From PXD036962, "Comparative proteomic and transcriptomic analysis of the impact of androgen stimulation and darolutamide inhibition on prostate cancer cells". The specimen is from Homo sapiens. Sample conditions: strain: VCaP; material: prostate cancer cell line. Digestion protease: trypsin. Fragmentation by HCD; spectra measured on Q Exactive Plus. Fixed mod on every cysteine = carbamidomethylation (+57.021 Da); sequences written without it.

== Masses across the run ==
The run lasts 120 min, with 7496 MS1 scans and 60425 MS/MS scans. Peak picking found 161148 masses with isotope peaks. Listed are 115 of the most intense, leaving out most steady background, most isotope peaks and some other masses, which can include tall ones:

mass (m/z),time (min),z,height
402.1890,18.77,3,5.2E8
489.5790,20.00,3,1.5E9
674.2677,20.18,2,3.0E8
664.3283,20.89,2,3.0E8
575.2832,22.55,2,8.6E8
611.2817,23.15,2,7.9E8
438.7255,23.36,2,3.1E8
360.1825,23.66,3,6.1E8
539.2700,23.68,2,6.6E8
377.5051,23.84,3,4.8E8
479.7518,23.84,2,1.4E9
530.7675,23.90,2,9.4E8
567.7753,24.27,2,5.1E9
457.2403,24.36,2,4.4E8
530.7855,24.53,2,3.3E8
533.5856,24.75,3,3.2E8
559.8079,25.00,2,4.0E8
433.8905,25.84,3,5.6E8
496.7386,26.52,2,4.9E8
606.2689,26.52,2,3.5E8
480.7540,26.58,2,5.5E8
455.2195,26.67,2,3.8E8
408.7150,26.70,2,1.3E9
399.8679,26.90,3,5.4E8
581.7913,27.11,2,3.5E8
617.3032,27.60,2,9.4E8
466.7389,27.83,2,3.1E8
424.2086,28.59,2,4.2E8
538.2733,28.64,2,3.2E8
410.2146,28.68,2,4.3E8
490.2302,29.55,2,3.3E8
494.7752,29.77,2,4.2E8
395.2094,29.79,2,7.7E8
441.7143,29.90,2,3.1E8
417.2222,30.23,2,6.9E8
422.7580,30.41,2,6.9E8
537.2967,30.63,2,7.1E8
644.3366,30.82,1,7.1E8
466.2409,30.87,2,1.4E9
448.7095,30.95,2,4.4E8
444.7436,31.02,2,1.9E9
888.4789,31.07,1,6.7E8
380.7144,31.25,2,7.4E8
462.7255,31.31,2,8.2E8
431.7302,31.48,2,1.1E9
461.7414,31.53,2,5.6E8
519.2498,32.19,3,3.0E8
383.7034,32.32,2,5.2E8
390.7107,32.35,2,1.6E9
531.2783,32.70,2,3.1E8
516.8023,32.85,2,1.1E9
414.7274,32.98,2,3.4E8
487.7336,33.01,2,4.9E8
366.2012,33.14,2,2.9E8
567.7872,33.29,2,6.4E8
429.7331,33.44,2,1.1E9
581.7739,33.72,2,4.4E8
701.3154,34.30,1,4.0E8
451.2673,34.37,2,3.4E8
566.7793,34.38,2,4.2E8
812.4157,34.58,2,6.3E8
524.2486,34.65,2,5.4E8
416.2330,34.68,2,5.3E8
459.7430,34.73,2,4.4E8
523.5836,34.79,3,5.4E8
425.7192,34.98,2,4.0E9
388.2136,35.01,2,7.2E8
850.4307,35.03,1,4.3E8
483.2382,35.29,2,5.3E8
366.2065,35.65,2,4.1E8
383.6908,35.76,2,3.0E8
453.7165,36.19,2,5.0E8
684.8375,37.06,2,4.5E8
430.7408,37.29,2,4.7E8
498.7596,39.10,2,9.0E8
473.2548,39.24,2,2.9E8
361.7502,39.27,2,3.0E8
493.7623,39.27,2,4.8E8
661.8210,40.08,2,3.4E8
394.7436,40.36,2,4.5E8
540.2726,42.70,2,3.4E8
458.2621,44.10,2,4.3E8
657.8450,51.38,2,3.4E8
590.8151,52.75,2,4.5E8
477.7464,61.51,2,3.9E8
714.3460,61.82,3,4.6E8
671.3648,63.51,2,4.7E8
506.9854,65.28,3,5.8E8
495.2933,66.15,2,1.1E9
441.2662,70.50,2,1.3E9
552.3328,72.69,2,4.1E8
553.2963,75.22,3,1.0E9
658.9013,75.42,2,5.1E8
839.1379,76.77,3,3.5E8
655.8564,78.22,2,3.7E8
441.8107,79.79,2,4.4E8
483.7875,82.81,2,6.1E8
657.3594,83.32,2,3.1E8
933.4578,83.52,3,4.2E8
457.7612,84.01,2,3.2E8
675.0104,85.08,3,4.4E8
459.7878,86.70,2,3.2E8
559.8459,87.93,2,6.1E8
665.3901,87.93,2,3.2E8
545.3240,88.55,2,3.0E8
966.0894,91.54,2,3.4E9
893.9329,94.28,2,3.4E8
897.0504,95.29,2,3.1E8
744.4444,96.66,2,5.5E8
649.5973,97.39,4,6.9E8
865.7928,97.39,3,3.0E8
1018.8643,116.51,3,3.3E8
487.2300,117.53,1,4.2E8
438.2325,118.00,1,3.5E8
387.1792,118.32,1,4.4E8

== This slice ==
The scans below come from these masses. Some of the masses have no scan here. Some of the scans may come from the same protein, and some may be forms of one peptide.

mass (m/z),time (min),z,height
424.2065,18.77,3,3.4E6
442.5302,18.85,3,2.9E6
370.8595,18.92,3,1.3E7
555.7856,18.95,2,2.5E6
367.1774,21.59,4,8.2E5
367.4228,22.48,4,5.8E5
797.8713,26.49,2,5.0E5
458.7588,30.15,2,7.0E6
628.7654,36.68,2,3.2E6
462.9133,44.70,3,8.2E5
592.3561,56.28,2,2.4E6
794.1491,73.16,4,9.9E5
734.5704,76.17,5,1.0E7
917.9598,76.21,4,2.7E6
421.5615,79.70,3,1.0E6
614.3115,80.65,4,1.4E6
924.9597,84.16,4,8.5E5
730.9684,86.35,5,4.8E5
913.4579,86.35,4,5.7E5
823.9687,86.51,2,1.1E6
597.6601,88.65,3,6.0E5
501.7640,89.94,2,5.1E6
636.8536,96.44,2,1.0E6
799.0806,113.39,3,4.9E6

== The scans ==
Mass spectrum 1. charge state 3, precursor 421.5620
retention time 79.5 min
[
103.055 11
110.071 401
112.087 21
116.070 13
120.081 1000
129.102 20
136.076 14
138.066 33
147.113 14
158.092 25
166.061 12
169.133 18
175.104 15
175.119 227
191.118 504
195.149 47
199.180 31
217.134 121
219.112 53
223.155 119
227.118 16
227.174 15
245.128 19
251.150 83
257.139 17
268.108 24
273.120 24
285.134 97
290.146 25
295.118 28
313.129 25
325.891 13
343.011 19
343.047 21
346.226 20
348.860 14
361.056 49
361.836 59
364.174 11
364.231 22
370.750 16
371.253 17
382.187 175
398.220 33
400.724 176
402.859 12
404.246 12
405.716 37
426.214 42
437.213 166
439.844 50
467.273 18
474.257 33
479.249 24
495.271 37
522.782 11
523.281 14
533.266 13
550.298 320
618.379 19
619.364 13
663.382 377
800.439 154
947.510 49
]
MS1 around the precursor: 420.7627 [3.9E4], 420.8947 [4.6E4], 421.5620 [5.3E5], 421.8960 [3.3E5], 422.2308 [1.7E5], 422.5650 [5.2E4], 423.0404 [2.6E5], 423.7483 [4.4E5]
Possible sequences: {"AFPFHIIFDR": "99%"}
Protein: Guanylate cyclase soluble subunit beta-1 (GUCY1B1, Q02153)
Matched peaks: 110.07 = H immonium; 112.09 = R-NH3 immonium; 120.08 = F immonium; 158.09 = y1-NH3; 175.12 = y1; 191.12 = a2; 199.18 = II-CO internal; 217.13 = FP-CO internal; 219.11 = b2; 223.16 = HI-CO internal; 227.17 = II internal; 245.13 = FP internal; 251.15 = HI internal; 257.14 = FH-CO internal; 273.12 = y2-NH3; 285.13 = FH internal; 290.15 = y2; 348.86 = y8+++; 382.19 = PFH internal; 398.22 = FHI internal; 400.72 = y6++; 437.21 = y3; 474.26 = y7++; 495.27 = PFHI internal; 522.78 = y8++; 523.28 = y8++ isotope; 533.27 = y4-NH3; 550.30 = y4; 663.38 = y5; 800.44 = y6; 947.51 = y7

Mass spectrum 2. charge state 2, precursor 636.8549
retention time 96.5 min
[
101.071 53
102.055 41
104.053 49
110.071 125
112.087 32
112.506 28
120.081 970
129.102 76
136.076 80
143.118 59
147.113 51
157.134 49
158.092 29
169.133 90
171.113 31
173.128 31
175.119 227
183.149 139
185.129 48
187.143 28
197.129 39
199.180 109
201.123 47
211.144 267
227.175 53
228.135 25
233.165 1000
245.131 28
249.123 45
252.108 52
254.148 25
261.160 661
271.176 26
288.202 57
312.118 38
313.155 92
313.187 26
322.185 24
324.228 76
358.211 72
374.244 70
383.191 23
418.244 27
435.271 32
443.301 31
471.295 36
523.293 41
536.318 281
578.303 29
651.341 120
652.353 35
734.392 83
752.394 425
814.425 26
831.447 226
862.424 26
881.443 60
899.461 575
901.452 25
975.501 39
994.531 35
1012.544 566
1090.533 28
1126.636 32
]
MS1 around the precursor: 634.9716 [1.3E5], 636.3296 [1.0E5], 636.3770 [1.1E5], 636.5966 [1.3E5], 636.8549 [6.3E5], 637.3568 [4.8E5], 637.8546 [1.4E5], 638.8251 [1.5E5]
Possible sequences: {"FLLFTDTFLR": "99%"}
Protein: Endoribonuclease Dicer (DICER1, Q9UPY3)
Matched peaks: 112.09 = R-NH3 immonium; 120.08 = F immonium; 158.09 = y1-NH3; 175.12 = y1; 199.18 = LL-CO internal; 227.18 = LL internal; 233.17 = a2; 249.12 = FT internal; 261.16 = b2; 271.18 = y2-NH3; 288.20 = y2; 374.24 = b3; 418.24 = y3-NH3; 435.27 = y3; 536.32 = y4; 651.34 = y5; 752.39 = y6; 881.44 = y7-H2O; 899.46 = y7; 994.53 = y8-H2O; 1012.54 = y8

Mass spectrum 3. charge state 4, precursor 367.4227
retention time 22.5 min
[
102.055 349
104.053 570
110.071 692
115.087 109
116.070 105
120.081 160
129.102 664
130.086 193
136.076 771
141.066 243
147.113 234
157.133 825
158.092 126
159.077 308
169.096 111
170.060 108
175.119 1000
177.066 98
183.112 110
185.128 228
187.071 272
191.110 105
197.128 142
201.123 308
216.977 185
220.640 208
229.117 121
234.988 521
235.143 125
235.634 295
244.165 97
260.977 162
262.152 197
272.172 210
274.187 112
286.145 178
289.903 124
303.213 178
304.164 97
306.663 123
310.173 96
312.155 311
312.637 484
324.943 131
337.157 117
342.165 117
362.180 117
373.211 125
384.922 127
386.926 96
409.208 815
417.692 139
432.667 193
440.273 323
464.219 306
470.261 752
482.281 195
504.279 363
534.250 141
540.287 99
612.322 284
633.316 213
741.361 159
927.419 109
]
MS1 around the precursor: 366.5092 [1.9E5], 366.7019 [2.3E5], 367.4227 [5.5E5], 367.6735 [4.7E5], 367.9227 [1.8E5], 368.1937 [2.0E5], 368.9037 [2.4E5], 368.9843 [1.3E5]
Possible sequences: {"VDPPMGEEGN(deam)HKR": "98%"}
Protein: La-related protein 1 (LARP1, Q6PKG0)
Matched peaks: 102.06 = E immonium; 104.05 = M immonium; 110.07 = H immonium; 158.09 = y1-NH3; 175.12 = y1; 220.64 = y3++; 303.21 = y2; 306.66 = y5++; 312.16 = b3; 362.18 = y6-H2O++; 409.21 = b4; 440.27 = y3; 464.22 = y8++; 612.32 = y5; 741.36 = y6; 927.42 = y8

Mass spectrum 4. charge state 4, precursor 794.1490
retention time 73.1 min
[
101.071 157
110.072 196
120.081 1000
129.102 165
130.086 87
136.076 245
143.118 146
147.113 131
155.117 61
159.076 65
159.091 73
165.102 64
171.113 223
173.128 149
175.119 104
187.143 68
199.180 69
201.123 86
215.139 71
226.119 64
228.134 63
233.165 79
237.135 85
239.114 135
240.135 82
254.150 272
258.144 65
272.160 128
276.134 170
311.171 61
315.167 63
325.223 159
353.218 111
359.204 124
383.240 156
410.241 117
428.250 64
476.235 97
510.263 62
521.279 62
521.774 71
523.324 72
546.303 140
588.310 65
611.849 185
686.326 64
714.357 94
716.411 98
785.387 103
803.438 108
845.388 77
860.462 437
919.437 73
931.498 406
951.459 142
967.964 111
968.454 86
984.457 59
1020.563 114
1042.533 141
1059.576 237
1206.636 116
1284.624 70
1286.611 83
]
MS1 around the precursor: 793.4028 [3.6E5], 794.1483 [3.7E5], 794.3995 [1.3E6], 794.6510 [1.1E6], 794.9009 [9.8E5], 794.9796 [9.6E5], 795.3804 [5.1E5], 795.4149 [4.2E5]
Possible sequences: {"IGTVGIASYDYHQGSGTFLFQAGSGIYHVK": "90%"}
Protein: Dipeptidyl peptidase 8 (DPP8, Q6V1X1)
Matched peaks: 101.07 = Q immonium; 110.07 = H immonium; 120.08 = F immonium; 129.10 = y1-H2O; 130.09 = y1-NH3; 136.08 = Y immonium; 143.12 = a2; 147.11 = y1; 159.08 = GT internal; 171.11 = b2; 173.13 = TV-CO internal; 201.12 = TV internal; 237.14 = HV internal; 240.14 = GTV-H2O internal; 254.15 = b3-H2O; 258.14 = GTV internal; 272.16 = b3; 276.13 = FQ internal; 311.17 = y9+++; 315.17 = GTVG internal; 353.22 = b4-H2O; 383.24 = y3; 410.24 = b5-H2O; 428.25 = b5; 521.28 = y10-H2O++; 521.77 = y10-NH3++; 523.32 = b6-H2O; 546.30 = y4; 716.41 = y6; 803.44 = y7; 860.46 = y8; 931.50 = y9; 1042.53 = y10-NH3; 1206.64 = y11

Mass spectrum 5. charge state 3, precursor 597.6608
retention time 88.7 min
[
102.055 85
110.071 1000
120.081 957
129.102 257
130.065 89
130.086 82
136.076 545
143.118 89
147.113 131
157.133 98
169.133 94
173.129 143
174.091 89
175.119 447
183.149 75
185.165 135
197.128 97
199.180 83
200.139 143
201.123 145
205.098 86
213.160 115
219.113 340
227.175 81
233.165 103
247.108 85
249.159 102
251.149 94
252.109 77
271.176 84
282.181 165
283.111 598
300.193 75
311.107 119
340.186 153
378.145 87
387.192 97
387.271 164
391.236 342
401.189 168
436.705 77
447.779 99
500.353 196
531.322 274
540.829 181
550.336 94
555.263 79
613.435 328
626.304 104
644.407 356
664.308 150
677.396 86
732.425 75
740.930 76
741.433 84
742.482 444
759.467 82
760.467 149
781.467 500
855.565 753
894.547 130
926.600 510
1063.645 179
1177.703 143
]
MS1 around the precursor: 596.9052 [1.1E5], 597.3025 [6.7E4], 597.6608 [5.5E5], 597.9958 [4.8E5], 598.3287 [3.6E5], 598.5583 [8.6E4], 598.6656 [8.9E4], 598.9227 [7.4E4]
Possible sequences: {"M(ox)YGFVNHALELLVIR": "99%"}
Protein: Guanylate cyclase soluble subunit beta-1 (GUCY1B1, Q02153)
Matched peaks: 102.06 = E immonium; 110.07 = H immonium; 120.08 = F immonium; 136.08 = Y immonium; 175.12 = y1; 185.17 = LV-CO internal; 199.18 = LL-CO internal; 205.10 = GF internal; 213.16 = LV internal; 227.18 = LL internal; 247.11 = b2-CH4SO; 252.11 = NH internal; 271.18 = y2-NH3; 283.11 = a2; 311.11 = b2; 387.27 = y3; 500.35 = y4; 613.44 = y5; 664.31 = b6-CH4SO; 732.43 = y13-NH3++; 740.93 = y13++; 741.43 = y13++ isotope; 742.48 = y6; 855.57 = y7; 926.60 = y8; 1177.70 = y10

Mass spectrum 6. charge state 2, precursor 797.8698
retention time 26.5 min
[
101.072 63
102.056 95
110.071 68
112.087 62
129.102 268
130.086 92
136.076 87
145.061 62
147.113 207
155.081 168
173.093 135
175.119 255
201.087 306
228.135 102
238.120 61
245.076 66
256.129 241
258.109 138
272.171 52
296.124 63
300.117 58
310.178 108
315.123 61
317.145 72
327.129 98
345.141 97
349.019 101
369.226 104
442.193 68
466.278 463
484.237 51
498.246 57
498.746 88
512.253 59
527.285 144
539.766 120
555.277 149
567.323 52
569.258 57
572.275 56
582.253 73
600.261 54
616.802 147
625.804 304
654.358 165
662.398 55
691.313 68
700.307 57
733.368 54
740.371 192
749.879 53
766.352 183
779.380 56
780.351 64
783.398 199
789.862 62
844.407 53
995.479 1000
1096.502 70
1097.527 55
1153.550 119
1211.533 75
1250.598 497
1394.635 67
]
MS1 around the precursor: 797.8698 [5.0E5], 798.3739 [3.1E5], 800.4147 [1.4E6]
Possible sequences: {"AEGSPGTPDESTPPPR": "99%"}
Protein: LRP chaperone MESD (MESD, Q14696)
Matched peaks: 102.06 = E immonium; 112.09 = R-NH3 immonium; 145.06 = GS internal; 155.08 = PG internal; 173.09 = a2; 175.12 = y1; 201.09 = b2; 238.12 = PGT-H2O internal; 245.08 = DE internal; 256.13 = PGT internal; 258.11 = b3; 272.17 = y2; 317.15 = a4; 327.13 = b4-H2O; 345.14 = b4; 369.23 = y3; 442.19 = b5; 466.28 = y4; 498.25 = y9++; 539.77 = y10-H2O++; 567.32 = y5; 582.25 = b7-H2O; 600.26 = b7; 616.80 = y12-H2O++; 625.80 = y12++; 654.36 = y6; 783.40 = y7; 995.48 = y9; 1153.55 = y11; 1250.60 = y12

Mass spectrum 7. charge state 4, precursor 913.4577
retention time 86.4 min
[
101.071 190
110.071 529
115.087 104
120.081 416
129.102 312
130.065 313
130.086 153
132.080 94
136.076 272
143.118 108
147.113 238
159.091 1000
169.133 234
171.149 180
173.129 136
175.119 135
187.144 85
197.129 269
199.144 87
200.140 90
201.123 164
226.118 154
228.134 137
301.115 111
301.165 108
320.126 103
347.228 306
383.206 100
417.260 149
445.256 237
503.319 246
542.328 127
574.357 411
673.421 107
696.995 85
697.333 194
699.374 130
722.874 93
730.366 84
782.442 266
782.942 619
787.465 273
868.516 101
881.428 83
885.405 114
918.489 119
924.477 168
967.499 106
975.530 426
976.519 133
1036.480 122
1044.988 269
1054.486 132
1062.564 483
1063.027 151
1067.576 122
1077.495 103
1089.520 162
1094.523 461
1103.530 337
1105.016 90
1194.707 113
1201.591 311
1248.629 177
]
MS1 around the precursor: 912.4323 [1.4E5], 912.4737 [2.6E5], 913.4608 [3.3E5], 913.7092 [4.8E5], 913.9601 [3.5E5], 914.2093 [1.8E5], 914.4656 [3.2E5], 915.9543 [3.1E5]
Possible sequences: {"LGVHPLS(-h2o)CHGWVLGEHGDSSVPVWSGMNVAGVSLK": "10%", "LGVHPLSCHGWVLGEHGD(-h2o)SSVPVWSGMNVAGVSLK": "5%", "LGVHPLSCHGWVLGE(-h2o)HGDSSVPVWSGMNVAGVSLK": "5%"}
Positional isomers that this scan does not fully resolve.
Protein: L-lactate dehydrogenase A chain (LDHA, P00338), if the peptide is right
Matched peaks for the leading candidate: 110.07 = H immonium; 129.10 = y1-H2O; 130.09 = y1-NH3; 143.12 = a2; 147.11 = y1; 159.09 = W immonium; 228.13 = VAG internal; 347.23 = y3; 383.21 = PVW internal; 503.32 = y5; 574.36 = y6; 673.42 = y7; 722.87 = y14++; 787.47 = y8; 881.43 = b16++; 918.49 = y9; 975.53 = y10; 1054.49 = b20++; 1062.56 = y11; 1248.63 = y12

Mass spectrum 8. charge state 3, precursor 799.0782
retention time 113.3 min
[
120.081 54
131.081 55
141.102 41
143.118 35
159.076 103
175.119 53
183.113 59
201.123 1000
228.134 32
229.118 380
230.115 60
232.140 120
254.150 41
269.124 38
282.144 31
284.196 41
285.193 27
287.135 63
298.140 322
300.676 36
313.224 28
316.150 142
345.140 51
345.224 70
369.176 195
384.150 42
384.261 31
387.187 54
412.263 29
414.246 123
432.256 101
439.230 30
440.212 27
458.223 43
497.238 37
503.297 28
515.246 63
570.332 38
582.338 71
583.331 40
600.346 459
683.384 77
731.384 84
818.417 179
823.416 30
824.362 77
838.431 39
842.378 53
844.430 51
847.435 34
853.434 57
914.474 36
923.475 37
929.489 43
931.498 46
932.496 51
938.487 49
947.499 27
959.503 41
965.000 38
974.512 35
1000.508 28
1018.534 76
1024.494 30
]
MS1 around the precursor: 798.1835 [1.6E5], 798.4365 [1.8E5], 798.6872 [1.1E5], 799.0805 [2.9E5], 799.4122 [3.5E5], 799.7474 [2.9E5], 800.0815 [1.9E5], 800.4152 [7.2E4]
Possible sequences: none found

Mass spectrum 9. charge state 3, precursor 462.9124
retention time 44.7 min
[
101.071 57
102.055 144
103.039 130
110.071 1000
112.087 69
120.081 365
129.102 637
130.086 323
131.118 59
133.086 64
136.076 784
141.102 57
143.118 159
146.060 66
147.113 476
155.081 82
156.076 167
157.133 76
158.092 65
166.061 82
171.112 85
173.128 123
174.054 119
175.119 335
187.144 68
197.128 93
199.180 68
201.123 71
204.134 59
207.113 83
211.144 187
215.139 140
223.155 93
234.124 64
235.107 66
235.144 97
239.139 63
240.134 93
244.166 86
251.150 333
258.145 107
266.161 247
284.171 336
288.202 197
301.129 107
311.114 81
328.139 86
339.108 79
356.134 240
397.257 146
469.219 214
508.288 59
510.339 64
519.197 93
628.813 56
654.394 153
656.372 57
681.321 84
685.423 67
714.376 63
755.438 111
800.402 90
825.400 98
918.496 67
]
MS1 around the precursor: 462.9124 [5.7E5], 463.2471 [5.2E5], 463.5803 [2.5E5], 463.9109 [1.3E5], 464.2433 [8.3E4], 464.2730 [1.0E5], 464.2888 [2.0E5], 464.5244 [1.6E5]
Possible sequences: {"IW(diox)HYTGSILHK": "85%"}
Protein: Eukaryotic translation initiation factor 2A (EIF2A, Q9BY44)
Matched peaks: 110.07 = H immonium; 129.10 = y1-H2O; 130.09 = y1-NH3; 136.08 = Y immonium; 147.11 = y1; 240.13 = GSI-H2O internal; 258.15 = GSI internal; 266.16 = y2-H2O; 284.17 = y2; 397.26 = y3; 469.22 = b3; 510.34 = y4; 519.20 = W(diox)HY internal; 654.39 = y6; 755.44 = y7; 918.50 = y8

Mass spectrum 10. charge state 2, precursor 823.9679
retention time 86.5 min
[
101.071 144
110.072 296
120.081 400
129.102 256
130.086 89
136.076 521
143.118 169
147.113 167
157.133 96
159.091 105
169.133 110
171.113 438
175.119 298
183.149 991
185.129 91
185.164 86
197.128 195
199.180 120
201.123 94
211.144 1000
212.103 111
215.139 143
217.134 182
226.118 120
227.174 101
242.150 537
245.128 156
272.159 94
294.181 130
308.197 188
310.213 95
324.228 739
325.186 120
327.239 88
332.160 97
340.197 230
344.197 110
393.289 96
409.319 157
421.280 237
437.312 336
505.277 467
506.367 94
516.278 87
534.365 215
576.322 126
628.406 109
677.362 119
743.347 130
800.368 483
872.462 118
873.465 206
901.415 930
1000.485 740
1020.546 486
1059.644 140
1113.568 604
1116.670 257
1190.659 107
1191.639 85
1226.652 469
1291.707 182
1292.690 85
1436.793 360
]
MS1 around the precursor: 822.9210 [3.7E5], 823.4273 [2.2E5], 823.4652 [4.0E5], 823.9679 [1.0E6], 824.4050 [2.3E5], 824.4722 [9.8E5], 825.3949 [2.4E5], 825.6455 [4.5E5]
Possible sequences: {"PLPILLVTGGGYAGYR": "99%"}
Protein: Phosphatidylserine decarboxylase proenzyme, mitochondrial (PISD, Q9UG56)
Matched peaks: 136.08 = Y immonium; 175.12 = y1; 183.15 = a2; 199.18 = IL-CO internal; 201.12 = VT internal; 211.14 = b2; 227.17 = IL internal; 308.20 = b3; 324.23 = LPI internal; 421.28 = b4; 437.31 = LPIL internal; 506.37 = a5; 534.37 = b5; 743.35 = y7; 800.37 = y8; 901.42 = y9; 1000.49 = y10; 1113.57 = y11; 1226.65 = y12; 1436.79 = y14

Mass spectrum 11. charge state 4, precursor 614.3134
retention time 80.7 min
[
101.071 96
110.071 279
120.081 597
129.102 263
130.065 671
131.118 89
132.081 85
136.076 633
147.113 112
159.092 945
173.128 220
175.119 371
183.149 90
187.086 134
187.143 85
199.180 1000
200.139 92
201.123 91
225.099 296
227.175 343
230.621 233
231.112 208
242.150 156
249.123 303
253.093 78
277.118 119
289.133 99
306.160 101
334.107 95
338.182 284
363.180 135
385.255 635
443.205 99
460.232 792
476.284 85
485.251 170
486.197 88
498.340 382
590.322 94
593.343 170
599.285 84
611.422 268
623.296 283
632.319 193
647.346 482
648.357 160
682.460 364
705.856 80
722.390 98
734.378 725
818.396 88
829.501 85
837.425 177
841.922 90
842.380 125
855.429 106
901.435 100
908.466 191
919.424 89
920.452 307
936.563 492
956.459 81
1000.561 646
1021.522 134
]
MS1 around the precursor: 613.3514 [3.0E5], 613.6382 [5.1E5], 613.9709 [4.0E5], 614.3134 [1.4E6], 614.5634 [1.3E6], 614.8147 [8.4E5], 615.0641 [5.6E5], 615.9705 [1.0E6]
Possible sequences: {"EFLQNLDALHDHLATIYPGMR": "99%"}
Protein: Guanylate cyclase soluble subunit beta-1 (GUCY1B1, Q02153)
Matched peaks: 101.07 = Q immonium; 110.07 = H immonium; 120.08 = F immonium; 136.08 = Y immonium; 175.12 = y1; 230.62 = y4++; 249.12 = a2; 277.12 = b2; 289.13 = y2-NH3; 306.16 = y2; 363.18 = y3; 443.21 = y4-NH3; 460.23 = y4; 623.30 = y5; 705.86 = y12++; 837.43 = y7; 855.43 = y15++; 908.47 = y8
Probable second peptide in the scan: LIGNM(ox)ALLPIR (2+), giving 227.18 = b2; 385.26 = y3; 498.34 = y4; 611.42 = y5; 682.46 = y6; 829.50 = y7; 1000.56 = y9

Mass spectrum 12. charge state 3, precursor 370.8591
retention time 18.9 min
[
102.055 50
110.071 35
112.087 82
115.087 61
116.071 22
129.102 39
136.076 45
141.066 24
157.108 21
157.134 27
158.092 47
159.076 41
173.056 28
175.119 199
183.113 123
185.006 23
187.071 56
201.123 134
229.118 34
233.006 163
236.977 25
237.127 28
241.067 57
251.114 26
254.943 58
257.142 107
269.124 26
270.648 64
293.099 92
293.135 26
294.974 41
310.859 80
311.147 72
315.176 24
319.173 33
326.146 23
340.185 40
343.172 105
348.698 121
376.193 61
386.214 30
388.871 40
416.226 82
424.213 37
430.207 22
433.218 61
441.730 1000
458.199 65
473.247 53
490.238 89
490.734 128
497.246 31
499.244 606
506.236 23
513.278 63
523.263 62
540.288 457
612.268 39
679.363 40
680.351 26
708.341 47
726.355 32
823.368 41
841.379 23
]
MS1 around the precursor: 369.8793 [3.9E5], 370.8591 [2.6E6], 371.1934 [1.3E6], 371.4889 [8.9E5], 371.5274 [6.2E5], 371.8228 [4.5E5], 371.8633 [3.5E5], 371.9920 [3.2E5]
Possible sequences: {"LDGERPGPNR": "99%"}
Protein: Metastasis-associated protein MTA1 (MTA1, Q13330)
Matched peaks: 102.06 = E immonium; 112.09 = R-NH3 immonium; 157.11 = y1-H2O; 158.09 = y1-NH3; 159.08 = GE-CO internal; 173.06 = DG internal; 175.12 = y1; 187.07 = GE internal; 201.12 = a2; 229.12 = b2; 269.12 = GPN internal; 270.65 = y5++; 340.19 = y6-NH3++; 343.17 = GER internal; 348.70 = y6++; 386.21 = y3; 433.22 = y8-NH3++; 441.73 = y8++; 458.20 = DGER internal; 490.24 = y9-H2O++; 490.73 = y9-NH3++; 499.24 = y9++; 523.26 = y5-NH3; 540.29 = y5; 679.36 = y6-NH3

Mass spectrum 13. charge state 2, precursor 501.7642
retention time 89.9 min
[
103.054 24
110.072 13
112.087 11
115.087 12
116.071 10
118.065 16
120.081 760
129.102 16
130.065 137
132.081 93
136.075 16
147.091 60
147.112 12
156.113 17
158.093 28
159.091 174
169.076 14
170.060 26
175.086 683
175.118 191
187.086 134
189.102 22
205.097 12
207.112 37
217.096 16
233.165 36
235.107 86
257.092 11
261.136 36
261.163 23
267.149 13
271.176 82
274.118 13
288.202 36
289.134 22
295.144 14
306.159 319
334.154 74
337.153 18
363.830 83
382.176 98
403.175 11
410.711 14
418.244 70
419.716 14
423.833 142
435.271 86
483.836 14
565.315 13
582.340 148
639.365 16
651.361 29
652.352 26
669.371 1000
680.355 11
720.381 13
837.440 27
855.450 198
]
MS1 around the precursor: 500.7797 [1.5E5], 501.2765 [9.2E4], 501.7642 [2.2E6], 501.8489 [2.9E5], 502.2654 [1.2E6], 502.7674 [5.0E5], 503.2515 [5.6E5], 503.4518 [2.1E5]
Possible sequences: {"FWSFFLR": "99%"}
Protein: La-related protein 1 (LARP1, Q6PKG0) (or a close relative)
Matched peaks: 112.09 = R-NH3 immonium; 120.08 = F immonium; 158.09 = y1-NH3; 159.09 = W immonium; 175.12 = y1; 207.11 = SF-CO internal; 217.10 = SF-H2O internal; 235.11 = SF internal; 267.15 = FF-CO internal; 271.18 = y2-NH3; 274.12 = WS internal; 288.20 = y2; 295.14 = FF internal; 306.16 = a2; 334.15 = b2; 382.18 = SFF internal; 403.18 = b3-H2O; 418.24 = y3-NH3; 419.72 = y6-NH3++; 435.27 = y3; 565.32 = y4-NH3; 582.34 = y4; 651.36 = y5-H2O; 669.37 = y5; 837.44 = y6-H2O; 855.45 = y6

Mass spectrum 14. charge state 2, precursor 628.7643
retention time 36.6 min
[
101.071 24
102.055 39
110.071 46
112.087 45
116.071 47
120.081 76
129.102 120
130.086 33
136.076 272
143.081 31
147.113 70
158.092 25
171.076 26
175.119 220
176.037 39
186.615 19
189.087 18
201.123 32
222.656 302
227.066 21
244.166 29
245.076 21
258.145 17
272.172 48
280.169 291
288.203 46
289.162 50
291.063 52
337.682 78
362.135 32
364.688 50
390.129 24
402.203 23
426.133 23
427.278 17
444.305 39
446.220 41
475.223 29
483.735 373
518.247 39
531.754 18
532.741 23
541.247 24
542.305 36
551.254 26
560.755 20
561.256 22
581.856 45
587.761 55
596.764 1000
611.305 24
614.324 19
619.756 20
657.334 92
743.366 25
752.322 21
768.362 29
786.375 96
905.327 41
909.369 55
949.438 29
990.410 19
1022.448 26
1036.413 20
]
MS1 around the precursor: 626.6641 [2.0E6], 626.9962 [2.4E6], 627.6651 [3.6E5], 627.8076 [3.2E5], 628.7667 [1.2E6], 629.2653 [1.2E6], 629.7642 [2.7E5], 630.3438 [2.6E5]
Possible sequences: {"(fo)-M(ox)DYEDDRLR": "90%"}
Protein: Matrin-3 (MATR3, P43243)
Matched peaks: 102.06 = E immonium; 112.09 = R-NH3 immonium; 136.08 = Y immonium; 158.09 = y1-NH3; 175.12 = y1; 176.04 = b1; 227.07 = b2-CH4SO; 245.08 = ED internal; 280.17 = y4++; 288.20 = y2; 291.06 = b2; 337.68 = y5++; 390.13 = b3-CH4SO; 402.20 = y6++; 426.13 = a3; 427.28 = y3-NH3; 444.31 = y3; 475.22 = y7-NH3++; 483.74 = y7++; 541.25 = y8++; 542.31 = y4-NH3; 596.76 = precursor-CH4SO++; 619.76 = precursor-H2O++; 657.33 = y5-NH3; 786.38 = y6-NH3; 905.33 = b7-CH4SO; 949.44 = y7-NH3

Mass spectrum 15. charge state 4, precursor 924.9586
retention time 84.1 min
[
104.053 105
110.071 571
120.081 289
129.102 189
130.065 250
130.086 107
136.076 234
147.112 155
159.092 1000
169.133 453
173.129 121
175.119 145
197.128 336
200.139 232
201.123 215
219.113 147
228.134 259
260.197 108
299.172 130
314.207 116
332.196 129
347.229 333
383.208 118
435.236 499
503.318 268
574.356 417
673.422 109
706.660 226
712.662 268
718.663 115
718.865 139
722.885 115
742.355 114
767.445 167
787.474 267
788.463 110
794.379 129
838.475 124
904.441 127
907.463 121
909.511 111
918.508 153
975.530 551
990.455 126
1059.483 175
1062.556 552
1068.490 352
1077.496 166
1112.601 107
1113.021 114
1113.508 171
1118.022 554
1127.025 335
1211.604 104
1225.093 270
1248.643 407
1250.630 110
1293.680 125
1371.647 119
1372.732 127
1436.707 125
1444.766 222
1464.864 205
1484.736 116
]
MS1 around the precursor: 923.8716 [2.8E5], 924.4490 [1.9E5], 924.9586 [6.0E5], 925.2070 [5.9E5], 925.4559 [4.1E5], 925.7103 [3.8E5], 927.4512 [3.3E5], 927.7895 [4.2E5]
Possible sequences: {"(fo)-LGVHPLSCHGWVLGEHGDSSVPVWSGMNVAGVSLK": "85%"}
Protein: L-lactate dehydrogenase A chain (LDHA, P00338)
Matched peaks: 104.05 = M immonium; 110.07 = H immonium; 129.10 = y1-H2O; 130.09 = y1-NH3; 147.11 = y1; 159.09 = W immonium; 169.13 = VP-CO internal; 173.13 = LS-CO internal; 197.13 = VP internal; 201.12 = LS internal; 228.13 = VAG internal; 260.20 = y2; 347.23 = y3; 383.21 = PVW internal; 435.24 = b4; 503.32 = y5; 574.36 = y6; 673.42 = y7; 718.66 = b20+++; 722.89 = y14++; 787.47 = y8; 904.44 = b16++; 918.51 = y9; 975.53 = y10; 990.46 = b18++; 1062.56 = y11; 1068.49 = b10-H2O; 1077.50 = b20++; 1118.02 = b21-H2O++; 1127.03 = b21++; 1225.09 = b23++; 1248.64 = y12; 1371.65 = b12; 1444.77 = y14; 1484.74 = b13

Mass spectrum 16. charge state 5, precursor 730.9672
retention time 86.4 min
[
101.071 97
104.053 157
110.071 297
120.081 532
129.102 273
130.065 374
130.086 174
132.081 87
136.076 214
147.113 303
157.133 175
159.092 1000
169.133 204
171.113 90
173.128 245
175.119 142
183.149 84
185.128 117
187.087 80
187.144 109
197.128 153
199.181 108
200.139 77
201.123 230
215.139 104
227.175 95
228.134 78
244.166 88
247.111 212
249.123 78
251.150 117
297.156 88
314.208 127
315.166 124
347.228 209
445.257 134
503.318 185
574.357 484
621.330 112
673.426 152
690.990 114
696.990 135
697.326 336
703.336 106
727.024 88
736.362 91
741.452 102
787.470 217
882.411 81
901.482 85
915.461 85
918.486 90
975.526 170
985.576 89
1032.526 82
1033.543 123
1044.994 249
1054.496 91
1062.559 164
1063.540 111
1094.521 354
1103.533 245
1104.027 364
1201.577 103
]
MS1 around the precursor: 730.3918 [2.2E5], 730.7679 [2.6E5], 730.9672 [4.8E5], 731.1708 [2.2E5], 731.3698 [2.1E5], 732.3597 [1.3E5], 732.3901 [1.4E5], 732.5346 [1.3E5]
Possible sequences: {"LGVHPLSCHGWVLGEHGD(-h2o)SSVPVWSGMNVAGVSLK": "15%", "LGVHPLSCHGWVLGEHGDS(-h2o)SVPVWSGMNVAGVSLK": "5%", "LGVHPLSCHGWVLGEHGDSS(-h2o)VPVWSGMNVAGVSLK": "5%", "LGVHPLS(-h2o)CHGWVLGEHGDSSVPVWSGMNVAGVSLK": "5%"}
Positional isomers that this scan does not fully resolve.
Protein: L-lactate dehydrogenase A chain (LDHA, P00338), if the peptide is right
Matched peaks for the leading candidate: 104.05 = M immonium; 110.07 = H immonium; 129.10 = y1-H2O; 130.09 = y1-NH3; 147.11 = y1; 159.09 = W immonium; 171.11 = b2; 215.14 = y4-NH3++; 228.13 = VAG internal; 315.17 = AGVS internal; 347.23 = y3; 503.32 = y5; 574.36 = y6; 673.43 = y7; 703.34 = b20+++; 736.36 = b21+++; 787.47 = y8; 901.48 = y9-NH3; 975.53 = y10; 1054.50 = b20++; 1062.56 = y11; 1104.03 = b21++

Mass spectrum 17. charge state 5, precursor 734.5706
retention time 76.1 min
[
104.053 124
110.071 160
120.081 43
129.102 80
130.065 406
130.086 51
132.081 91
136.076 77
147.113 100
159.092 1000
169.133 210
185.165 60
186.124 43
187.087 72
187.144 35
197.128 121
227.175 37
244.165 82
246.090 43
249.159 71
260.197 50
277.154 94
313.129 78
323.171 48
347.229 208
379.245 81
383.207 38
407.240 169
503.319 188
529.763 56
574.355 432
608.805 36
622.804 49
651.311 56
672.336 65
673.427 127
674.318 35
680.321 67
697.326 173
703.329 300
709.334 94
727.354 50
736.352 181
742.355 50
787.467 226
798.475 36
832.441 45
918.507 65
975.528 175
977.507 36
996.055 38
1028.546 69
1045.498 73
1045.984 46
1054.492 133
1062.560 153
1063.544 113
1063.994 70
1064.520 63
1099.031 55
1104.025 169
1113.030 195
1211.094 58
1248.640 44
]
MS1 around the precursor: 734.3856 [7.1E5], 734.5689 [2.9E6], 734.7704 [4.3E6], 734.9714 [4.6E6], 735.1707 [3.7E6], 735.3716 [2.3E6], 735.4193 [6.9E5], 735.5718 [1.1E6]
Compared with scan 15, the neutral mass is about 27.99 Da lighter. The peaks in common include scan 15's y5, y6, y7, y8, y9, y10, y11 and y12. Moved by the same mass, divided by the ion's charge: scan 15's b4 to 407.24, b20+++ to 709.33, b21++ to 1113.03, b23++ to 1211.09.
Possible sequences: {"LGVHPLSCHGWVLGEHGDSSVPVWSGMNVAGVSLK": "99%"}
Protein: L-lactate dehydrogenase A chain (LDHA, P00338)
Matched peaks: 104.05 = M immonium; 110.07 = H immonium; 129.10 = y1-H2O; 130.09 = y1-NH3; 147.11 = y1; 159.09 = W immonium; 169.13 = VP-CO internal; 197.13 = VP internal; 246.09 = MN internal; 260.20 = y2; 347.23 = y3; 379.25 = a4; 383.21 = PVW internal; 407.24 = b4; 503.32 = y5; 529.76 = b10++; 574.36 = y6; 622.80 = b11++; 651.31 = b18+++; 672.34 = b12++; 673.43 = y7; 680.32 = b19+++; 709.33 = b20+++; 742.36 = b21+++; 787.47 = y8; 918.51 = y9; 975.53 = y10; 1054.49 = b20-H2O++; 1062.56 = y11; 1104.03 = b21-H2O++; 1113.03 = b21++; 1211.09 = b23++; 1248.64 = y12

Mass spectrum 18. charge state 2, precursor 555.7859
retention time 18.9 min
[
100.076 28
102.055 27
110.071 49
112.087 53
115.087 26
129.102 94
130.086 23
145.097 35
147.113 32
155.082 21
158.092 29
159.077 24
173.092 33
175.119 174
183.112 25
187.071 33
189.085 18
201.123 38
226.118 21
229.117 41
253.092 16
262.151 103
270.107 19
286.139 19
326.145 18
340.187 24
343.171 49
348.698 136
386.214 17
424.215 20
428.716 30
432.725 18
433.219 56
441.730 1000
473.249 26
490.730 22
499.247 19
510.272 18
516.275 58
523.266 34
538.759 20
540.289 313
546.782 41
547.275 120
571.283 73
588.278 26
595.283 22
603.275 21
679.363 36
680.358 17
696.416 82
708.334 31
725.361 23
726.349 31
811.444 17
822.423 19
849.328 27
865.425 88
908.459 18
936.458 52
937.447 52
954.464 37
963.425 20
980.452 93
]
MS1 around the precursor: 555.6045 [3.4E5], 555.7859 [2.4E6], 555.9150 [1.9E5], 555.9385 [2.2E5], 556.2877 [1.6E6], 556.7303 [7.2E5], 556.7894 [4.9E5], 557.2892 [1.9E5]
Same neutral mass as scan 12, at another charge and at about the same time. Recurring here: scan 12's b2, y1, y3, y5, y6++, y8++ and y9++.
Possible sequences: {"LDGERPGPNR": "99%"}
Protein: Metastasis-associated protein MTA1 (MTA1, Q13330)
Matched peaks: 102.06 = E immonium; 112.09 = R-NH3 immonium; 155.08 = PG internal; 158.09 = y1-NH3; 159.08 = GE-CO internal; 175.12 = y1; 187.07 = GE internal; 201.12 = a2; 229.12 = b2; 286.14 = b3; 340.19 = y6-NH3++; 343.17 = GER internal; 348.70 = y6++; 386.21 = y3; 432.73 = y8-H2O++; 433.22 = y8-NH3++; 441.73 = y8++; 490.73 = y9-NH3++; 499.25 = y9++; 523.27 = y5-NH3; 540.29 = y5; 546.78 = precursor-H2O++; 547.28 = precursor-NH3++; 571.28 = b5; 679.36 = y6-NH3; 708.33 = b7-NH3; 725.36 = b7; 865.43 = y8-NH3; 908.46 = a9; 936.46 = b9; 980.45 = y9-NH3

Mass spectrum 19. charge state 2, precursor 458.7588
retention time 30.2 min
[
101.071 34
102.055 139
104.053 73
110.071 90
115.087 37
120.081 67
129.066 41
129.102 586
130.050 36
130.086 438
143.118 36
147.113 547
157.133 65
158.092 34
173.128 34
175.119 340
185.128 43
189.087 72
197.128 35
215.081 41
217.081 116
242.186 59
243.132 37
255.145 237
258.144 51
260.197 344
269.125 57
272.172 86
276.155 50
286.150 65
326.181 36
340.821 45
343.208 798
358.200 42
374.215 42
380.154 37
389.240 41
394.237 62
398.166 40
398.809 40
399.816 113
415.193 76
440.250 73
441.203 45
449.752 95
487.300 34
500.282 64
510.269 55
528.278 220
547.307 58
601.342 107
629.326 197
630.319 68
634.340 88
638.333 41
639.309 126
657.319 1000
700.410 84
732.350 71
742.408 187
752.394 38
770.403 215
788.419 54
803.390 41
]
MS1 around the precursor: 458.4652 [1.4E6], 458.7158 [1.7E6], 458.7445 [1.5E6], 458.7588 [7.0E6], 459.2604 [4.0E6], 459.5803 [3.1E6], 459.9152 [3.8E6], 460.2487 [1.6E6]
Possible sequences: {"ERELEIK": "80%", "ERELELK": "20%"}
The I/L forms fit the peaks equally well.
Protein: Thyroid receptor-interacting protein 11 (TRIP11, Q15643) (or a close relative)
Matched peaks for the leading candidate: 102.06 = a1; 129.10 = y1-H2O; 130.09 = y1-NH3; 147.11 = y1; 242.19 = y2-H2O; 243.13 = EL internal; 260.20 = y2; 269.13 = b2-NH3; 286.15 = b2; 389.24 = y3; 394.24 = y6++; 398.17 = b3-NH3; 415.19 = b3; 449.75 = precursor-H2O++; 500.28 = a4; 510.27 = b4-H2O; 528.28 = b4; 629.33 = a5; 639.31 = b5-H2O; 657.32 = b5; 742.41 = a6; 752.39 = b6-H2O; 770.40 = b6

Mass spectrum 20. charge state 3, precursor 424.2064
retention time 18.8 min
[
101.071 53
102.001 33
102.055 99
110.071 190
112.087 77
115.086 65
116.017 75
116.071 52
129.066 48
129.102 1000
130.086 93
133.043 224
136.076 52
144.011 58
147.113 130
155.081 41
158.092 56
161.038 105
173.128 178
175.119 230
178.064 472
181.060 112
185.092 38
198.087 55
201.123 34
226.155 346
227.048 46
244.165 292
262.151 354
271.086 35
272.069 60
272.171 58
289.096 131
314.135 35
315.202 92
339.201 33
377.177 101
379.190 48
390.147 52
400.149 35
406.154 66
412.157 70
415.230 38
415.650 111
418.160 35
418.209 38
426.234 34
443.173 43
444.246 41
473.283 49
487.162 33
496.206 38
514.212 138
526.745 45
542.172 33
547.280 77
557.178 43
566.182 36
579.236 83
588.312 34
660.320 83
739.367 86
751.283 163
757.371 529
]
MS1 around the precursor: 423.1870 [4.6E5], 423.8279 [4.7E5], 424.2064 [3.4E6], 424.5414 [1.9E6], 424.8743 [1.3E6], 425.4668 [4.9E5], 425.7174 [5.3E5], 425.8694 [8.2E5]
Possible sequences: {"CQPKPSEEAPK": "90%"}
Protein: Coiled-coil domain-containing protein 86 (CCDC86, Q9H6F5)
Matched peaks: 101.07 = Q immonium; 102.06 = E immonium; 129.10 = y1-H2O; 130.09 = y1-NH3; 133.04 = a1; 147.11 = y1; 226.16 = y2-H2O; 244.17 = y2; 271.09 = b2-H2O; 272.07 = b2-NH3; 289.10 = b2; 314.14 = PSE internal; 315.20 = y3; 379.19 = y7++; 418.21 = precursor-H2O+++; 426.23 = y4-H2O; 443.17 = PSEE internal; 444.25 = y4; 514.21 = PSEEA internal; 547.28 = y10-NH3++; 660.32 = y6; 739.37 = y7-H2O; 757.37 = y7

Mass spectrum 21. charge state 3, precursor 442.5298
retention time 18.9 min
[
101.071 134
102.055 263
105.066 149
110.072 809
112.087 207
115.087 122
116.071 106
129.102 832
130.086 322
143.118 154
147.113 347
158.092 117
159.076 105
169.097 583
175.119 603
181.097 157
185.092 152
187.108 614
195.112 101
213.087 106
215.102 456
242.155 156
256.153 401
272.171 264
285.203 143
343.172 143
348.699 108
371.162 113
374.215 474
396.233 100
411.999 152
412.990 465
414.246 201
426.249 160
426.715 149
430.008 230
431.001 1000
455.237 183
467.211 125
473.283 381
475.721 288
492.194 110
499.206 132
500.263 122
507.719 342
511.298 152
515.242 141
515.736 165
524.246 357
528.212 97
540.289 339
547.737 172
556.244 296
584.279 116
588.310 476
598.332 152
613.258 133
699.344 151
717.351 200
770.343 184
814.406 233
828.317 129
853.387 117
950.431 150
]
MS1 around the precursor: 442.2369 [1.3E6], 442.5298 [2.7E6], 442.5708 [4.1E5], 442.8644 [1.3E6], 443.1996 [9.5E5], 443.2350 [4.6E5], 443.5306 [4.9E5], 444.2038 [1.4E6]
Possible sequences: {"VDPPM(ox)GEEGNHK": "99%"}
Protein: La-related protein 1 (LARP1, Q6PKG0)
Matched peaks: 102.06 = E immonium; 110.07 = H immonium; 129.10 = y1-H2O; 130.09 = y1-NH3; 147.11 = y1; 187.11 = a2; 215.10 = b2; 455.24 = y4; 475.72 = y9-CH4SO++; 499.21 = y9-NH3++; 507.72 = y9++; 528.21 = PPM(ox)GE internal; 547.74 = y10-NH3++; 556.24 = b5; 584.28 = y5; 770.34 = y7; 950.43 = y9-CH4SO
Probable second peptide in the scan: RKEPPEDVAQR (3+), giving 175.12 = y1; 285.20 = b2; 374.22 = y3; 414.25 = b3; 473.28 = y4; 511.30 = b4; 588.31 = y5; 717.35 = y6; 814.41 = y7

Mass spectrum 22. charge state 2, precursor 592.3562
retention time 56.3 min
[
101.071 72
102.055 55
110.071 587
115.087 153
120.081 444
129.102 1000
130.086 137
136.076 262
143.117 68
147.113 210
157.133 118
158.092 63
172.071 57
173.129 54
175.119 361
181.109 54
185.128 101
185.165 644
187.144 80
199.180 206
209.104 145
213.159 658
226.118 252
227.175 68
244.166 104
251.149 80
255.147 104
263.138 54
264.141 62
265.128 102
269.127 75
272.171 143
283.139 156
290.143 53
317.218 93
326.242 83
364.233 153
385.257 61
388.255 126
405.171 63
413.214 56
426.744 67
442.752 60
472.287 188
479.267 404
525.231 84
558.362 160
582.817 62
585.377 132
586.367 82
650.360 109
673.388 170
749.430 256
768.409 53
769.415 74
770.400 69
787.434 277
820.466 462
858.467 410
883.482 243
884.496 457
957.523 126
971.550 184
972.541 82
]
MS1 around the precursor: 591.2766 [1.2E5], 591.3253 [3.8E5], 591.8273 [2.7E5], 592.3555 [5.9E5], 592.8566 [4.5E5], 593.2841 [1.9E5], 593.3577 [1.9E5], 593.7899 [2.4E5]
Possible sequences: {"LLHAVNTFLR": "90%"}
Protein: Isoform 2 of Cytoplasmic FMR1-interacting protein 1 (CYFIP1, Q7L576-2)
Matched peaks: 110.07 = H immonium; 120.08 = F immonium; 158.09 = y1-NH3; 175.12 = y1; 199.18 = a2; 227.18 = b2; 364.23 = b3; 479.27 = y8++; 650.36 = y5; 749.43 = b7; 820.47 = y7; 957.52 = y8

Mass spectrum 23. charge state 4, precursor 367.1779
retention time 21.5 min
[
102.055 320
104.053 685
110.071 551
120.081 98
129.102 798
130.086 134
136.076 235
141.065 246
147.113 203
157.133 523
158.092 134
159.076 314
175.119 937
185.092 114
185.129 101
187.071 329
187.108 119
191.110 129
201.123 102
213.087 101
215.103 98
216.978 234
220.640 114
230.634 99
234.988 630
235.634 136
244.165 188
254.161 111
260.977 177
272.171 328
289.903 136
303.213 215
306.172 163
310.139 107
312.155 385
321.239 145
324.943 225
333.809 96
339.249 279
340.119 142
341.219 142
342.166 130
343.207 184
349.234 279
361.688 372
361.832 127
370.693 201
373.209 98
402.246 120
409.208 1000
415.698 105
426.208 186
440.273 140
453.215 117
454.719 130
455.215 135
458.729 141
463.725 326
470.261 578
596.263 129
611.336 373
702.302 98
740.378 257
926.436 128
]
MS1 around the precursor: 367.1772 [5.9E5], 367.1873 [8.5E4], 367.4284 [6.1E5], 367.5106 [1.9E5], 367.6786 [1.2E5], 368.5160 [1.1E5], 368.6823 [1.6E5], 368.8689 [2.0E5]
Relative to scan 3, the neutral mass is about 0.98 Da lighter. The peaks in common include scan 3's b3, b4, y1, y2, y3 and y3++. Shifted by that mass, divided by the ion's charge: that scan's y5 to 611.34, y5++ to 306.17, y6 to 740.38, y8 to 926.44, y8++ to 463.73.
Possible sequences: {"VDPPMGEEGNHKR": "99%"}
Protein: La-related protein 1 (LARP1, Q6PKG0)
Matched peaks: 102.06 = E immonium; 104.05 = M immonium; 110.07 = H immonium; 158.09 = y1-NH3; 159.08 = GE-CO internal; 175.12 = y1; 185.09 = DP-CO internal; 187.07 = GE internal; 187.11 = a2; 213.09 = DP internal; 215.10 = b2; 220.64 = y3++; 303.21 = y2; 306.17 = y5++; 310.14 = DPP internal; 312.16 = b3; 361.69 = y6-H2O++; 370.69 = y6++; 409.21 = b4; 426.21 = y7-H2O++; 440.27 = y3; 454.72 = y8-H2O++; 455.22 = y8-NH3++; 463.73 = y8++; 611.34 = y5; 740.38 = y6; 926.44 = y8

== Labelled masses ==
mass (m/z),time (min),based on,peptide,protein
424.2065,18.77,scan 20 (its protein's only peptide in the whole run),CQPKPSEEAPK,CCDC86 (rests on one peptide)
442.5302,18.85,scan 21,VDPPM(ox)GEEGNHK,LARP1
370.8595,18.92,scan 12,LDGERPGPNR,MTA1
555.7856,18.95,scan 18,LDGERPGPNR,MTA1
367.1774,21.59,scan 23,VDPPMGEEGNHKR,LARP1
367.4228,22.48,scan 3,VDPPMGEEGN(deam)HKR,LARP1
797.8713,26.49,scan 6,AEGSPGTPDESTPPPR,MESD
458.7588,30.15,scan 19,ERELEIK (I or L uncertain),TRIP11 (or a close relative)
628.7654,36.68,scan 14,(fo)-M(ox)DYEDDRLR,MATR3
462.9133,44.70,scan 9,IW(diox)HYTGSILHK,EIF2A
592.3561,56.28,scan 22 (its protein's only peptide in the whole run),LLHAVNTFLR,CYFIP1 (rests on one peptide)
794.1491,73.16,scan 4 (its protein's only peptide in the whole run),IGTVGIASYDYHQGSGTFLFQAGSGIYHVK,DPP8 (rests on one peptide)
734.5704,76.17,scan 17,LGVHPLSCHGWVLGEHGDSSVPVWSGMNVAGVSLK,LDHA
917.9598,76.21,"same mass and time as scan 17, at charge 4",LGVHPLSCHGWVLGEHGDSSVPVWSGMNVAGVSLK,LDHA
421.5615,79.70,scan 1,AFPFHIIFDR,GUCY1B1
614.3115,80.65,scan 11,EFLQNLDALHDHLATIYPGMR,GUCY1B1
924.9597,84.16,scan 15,(fo)-LGVHPLSCHGWVLGEHGDSSVPVWSGMNVAGVSLK,LDHA
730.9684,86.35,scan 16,LGVHPLSCHGWVLGEHGD(-h2o)SSVPVWSGMNVAGVSLK (only a guess),"LDHA, if the peptide is right"
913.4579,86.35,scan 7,LGVHPLS(-h2o)CHGWVLGEHGDSSVPVWSGMNVAGVSLK (only a guess),"LDHA, if the peptide is right"
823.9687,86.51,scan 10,PLPILLVTGGGYAGYR,PISD
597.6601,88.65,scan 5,M(ox)YGFVNHALELLVIR,GUCY1B1
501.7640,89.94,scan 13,FWSFFLR,LARP1 (or a close relative)
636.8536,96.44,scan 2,FLLFTDTFLR,DICER1
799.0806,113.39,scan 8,unlabelled,-

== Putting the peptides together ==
- Scans 1, 5 and 11: 3 peptides of Guanylate cyclase soluble subunit beta-1 (GUCY1B1, Q02153). These scans cover residues 1-15, 96-116 and 216-225 of its 619 residues.
- Scans 3, 13, 21 and 23: 3 peptides of La-related protein 1 (LARP1, Q6PKG0). These scans cover residues 918-924 and 1026-1038 of its 1096 residues. 1 of the peptides could also come from a close relative.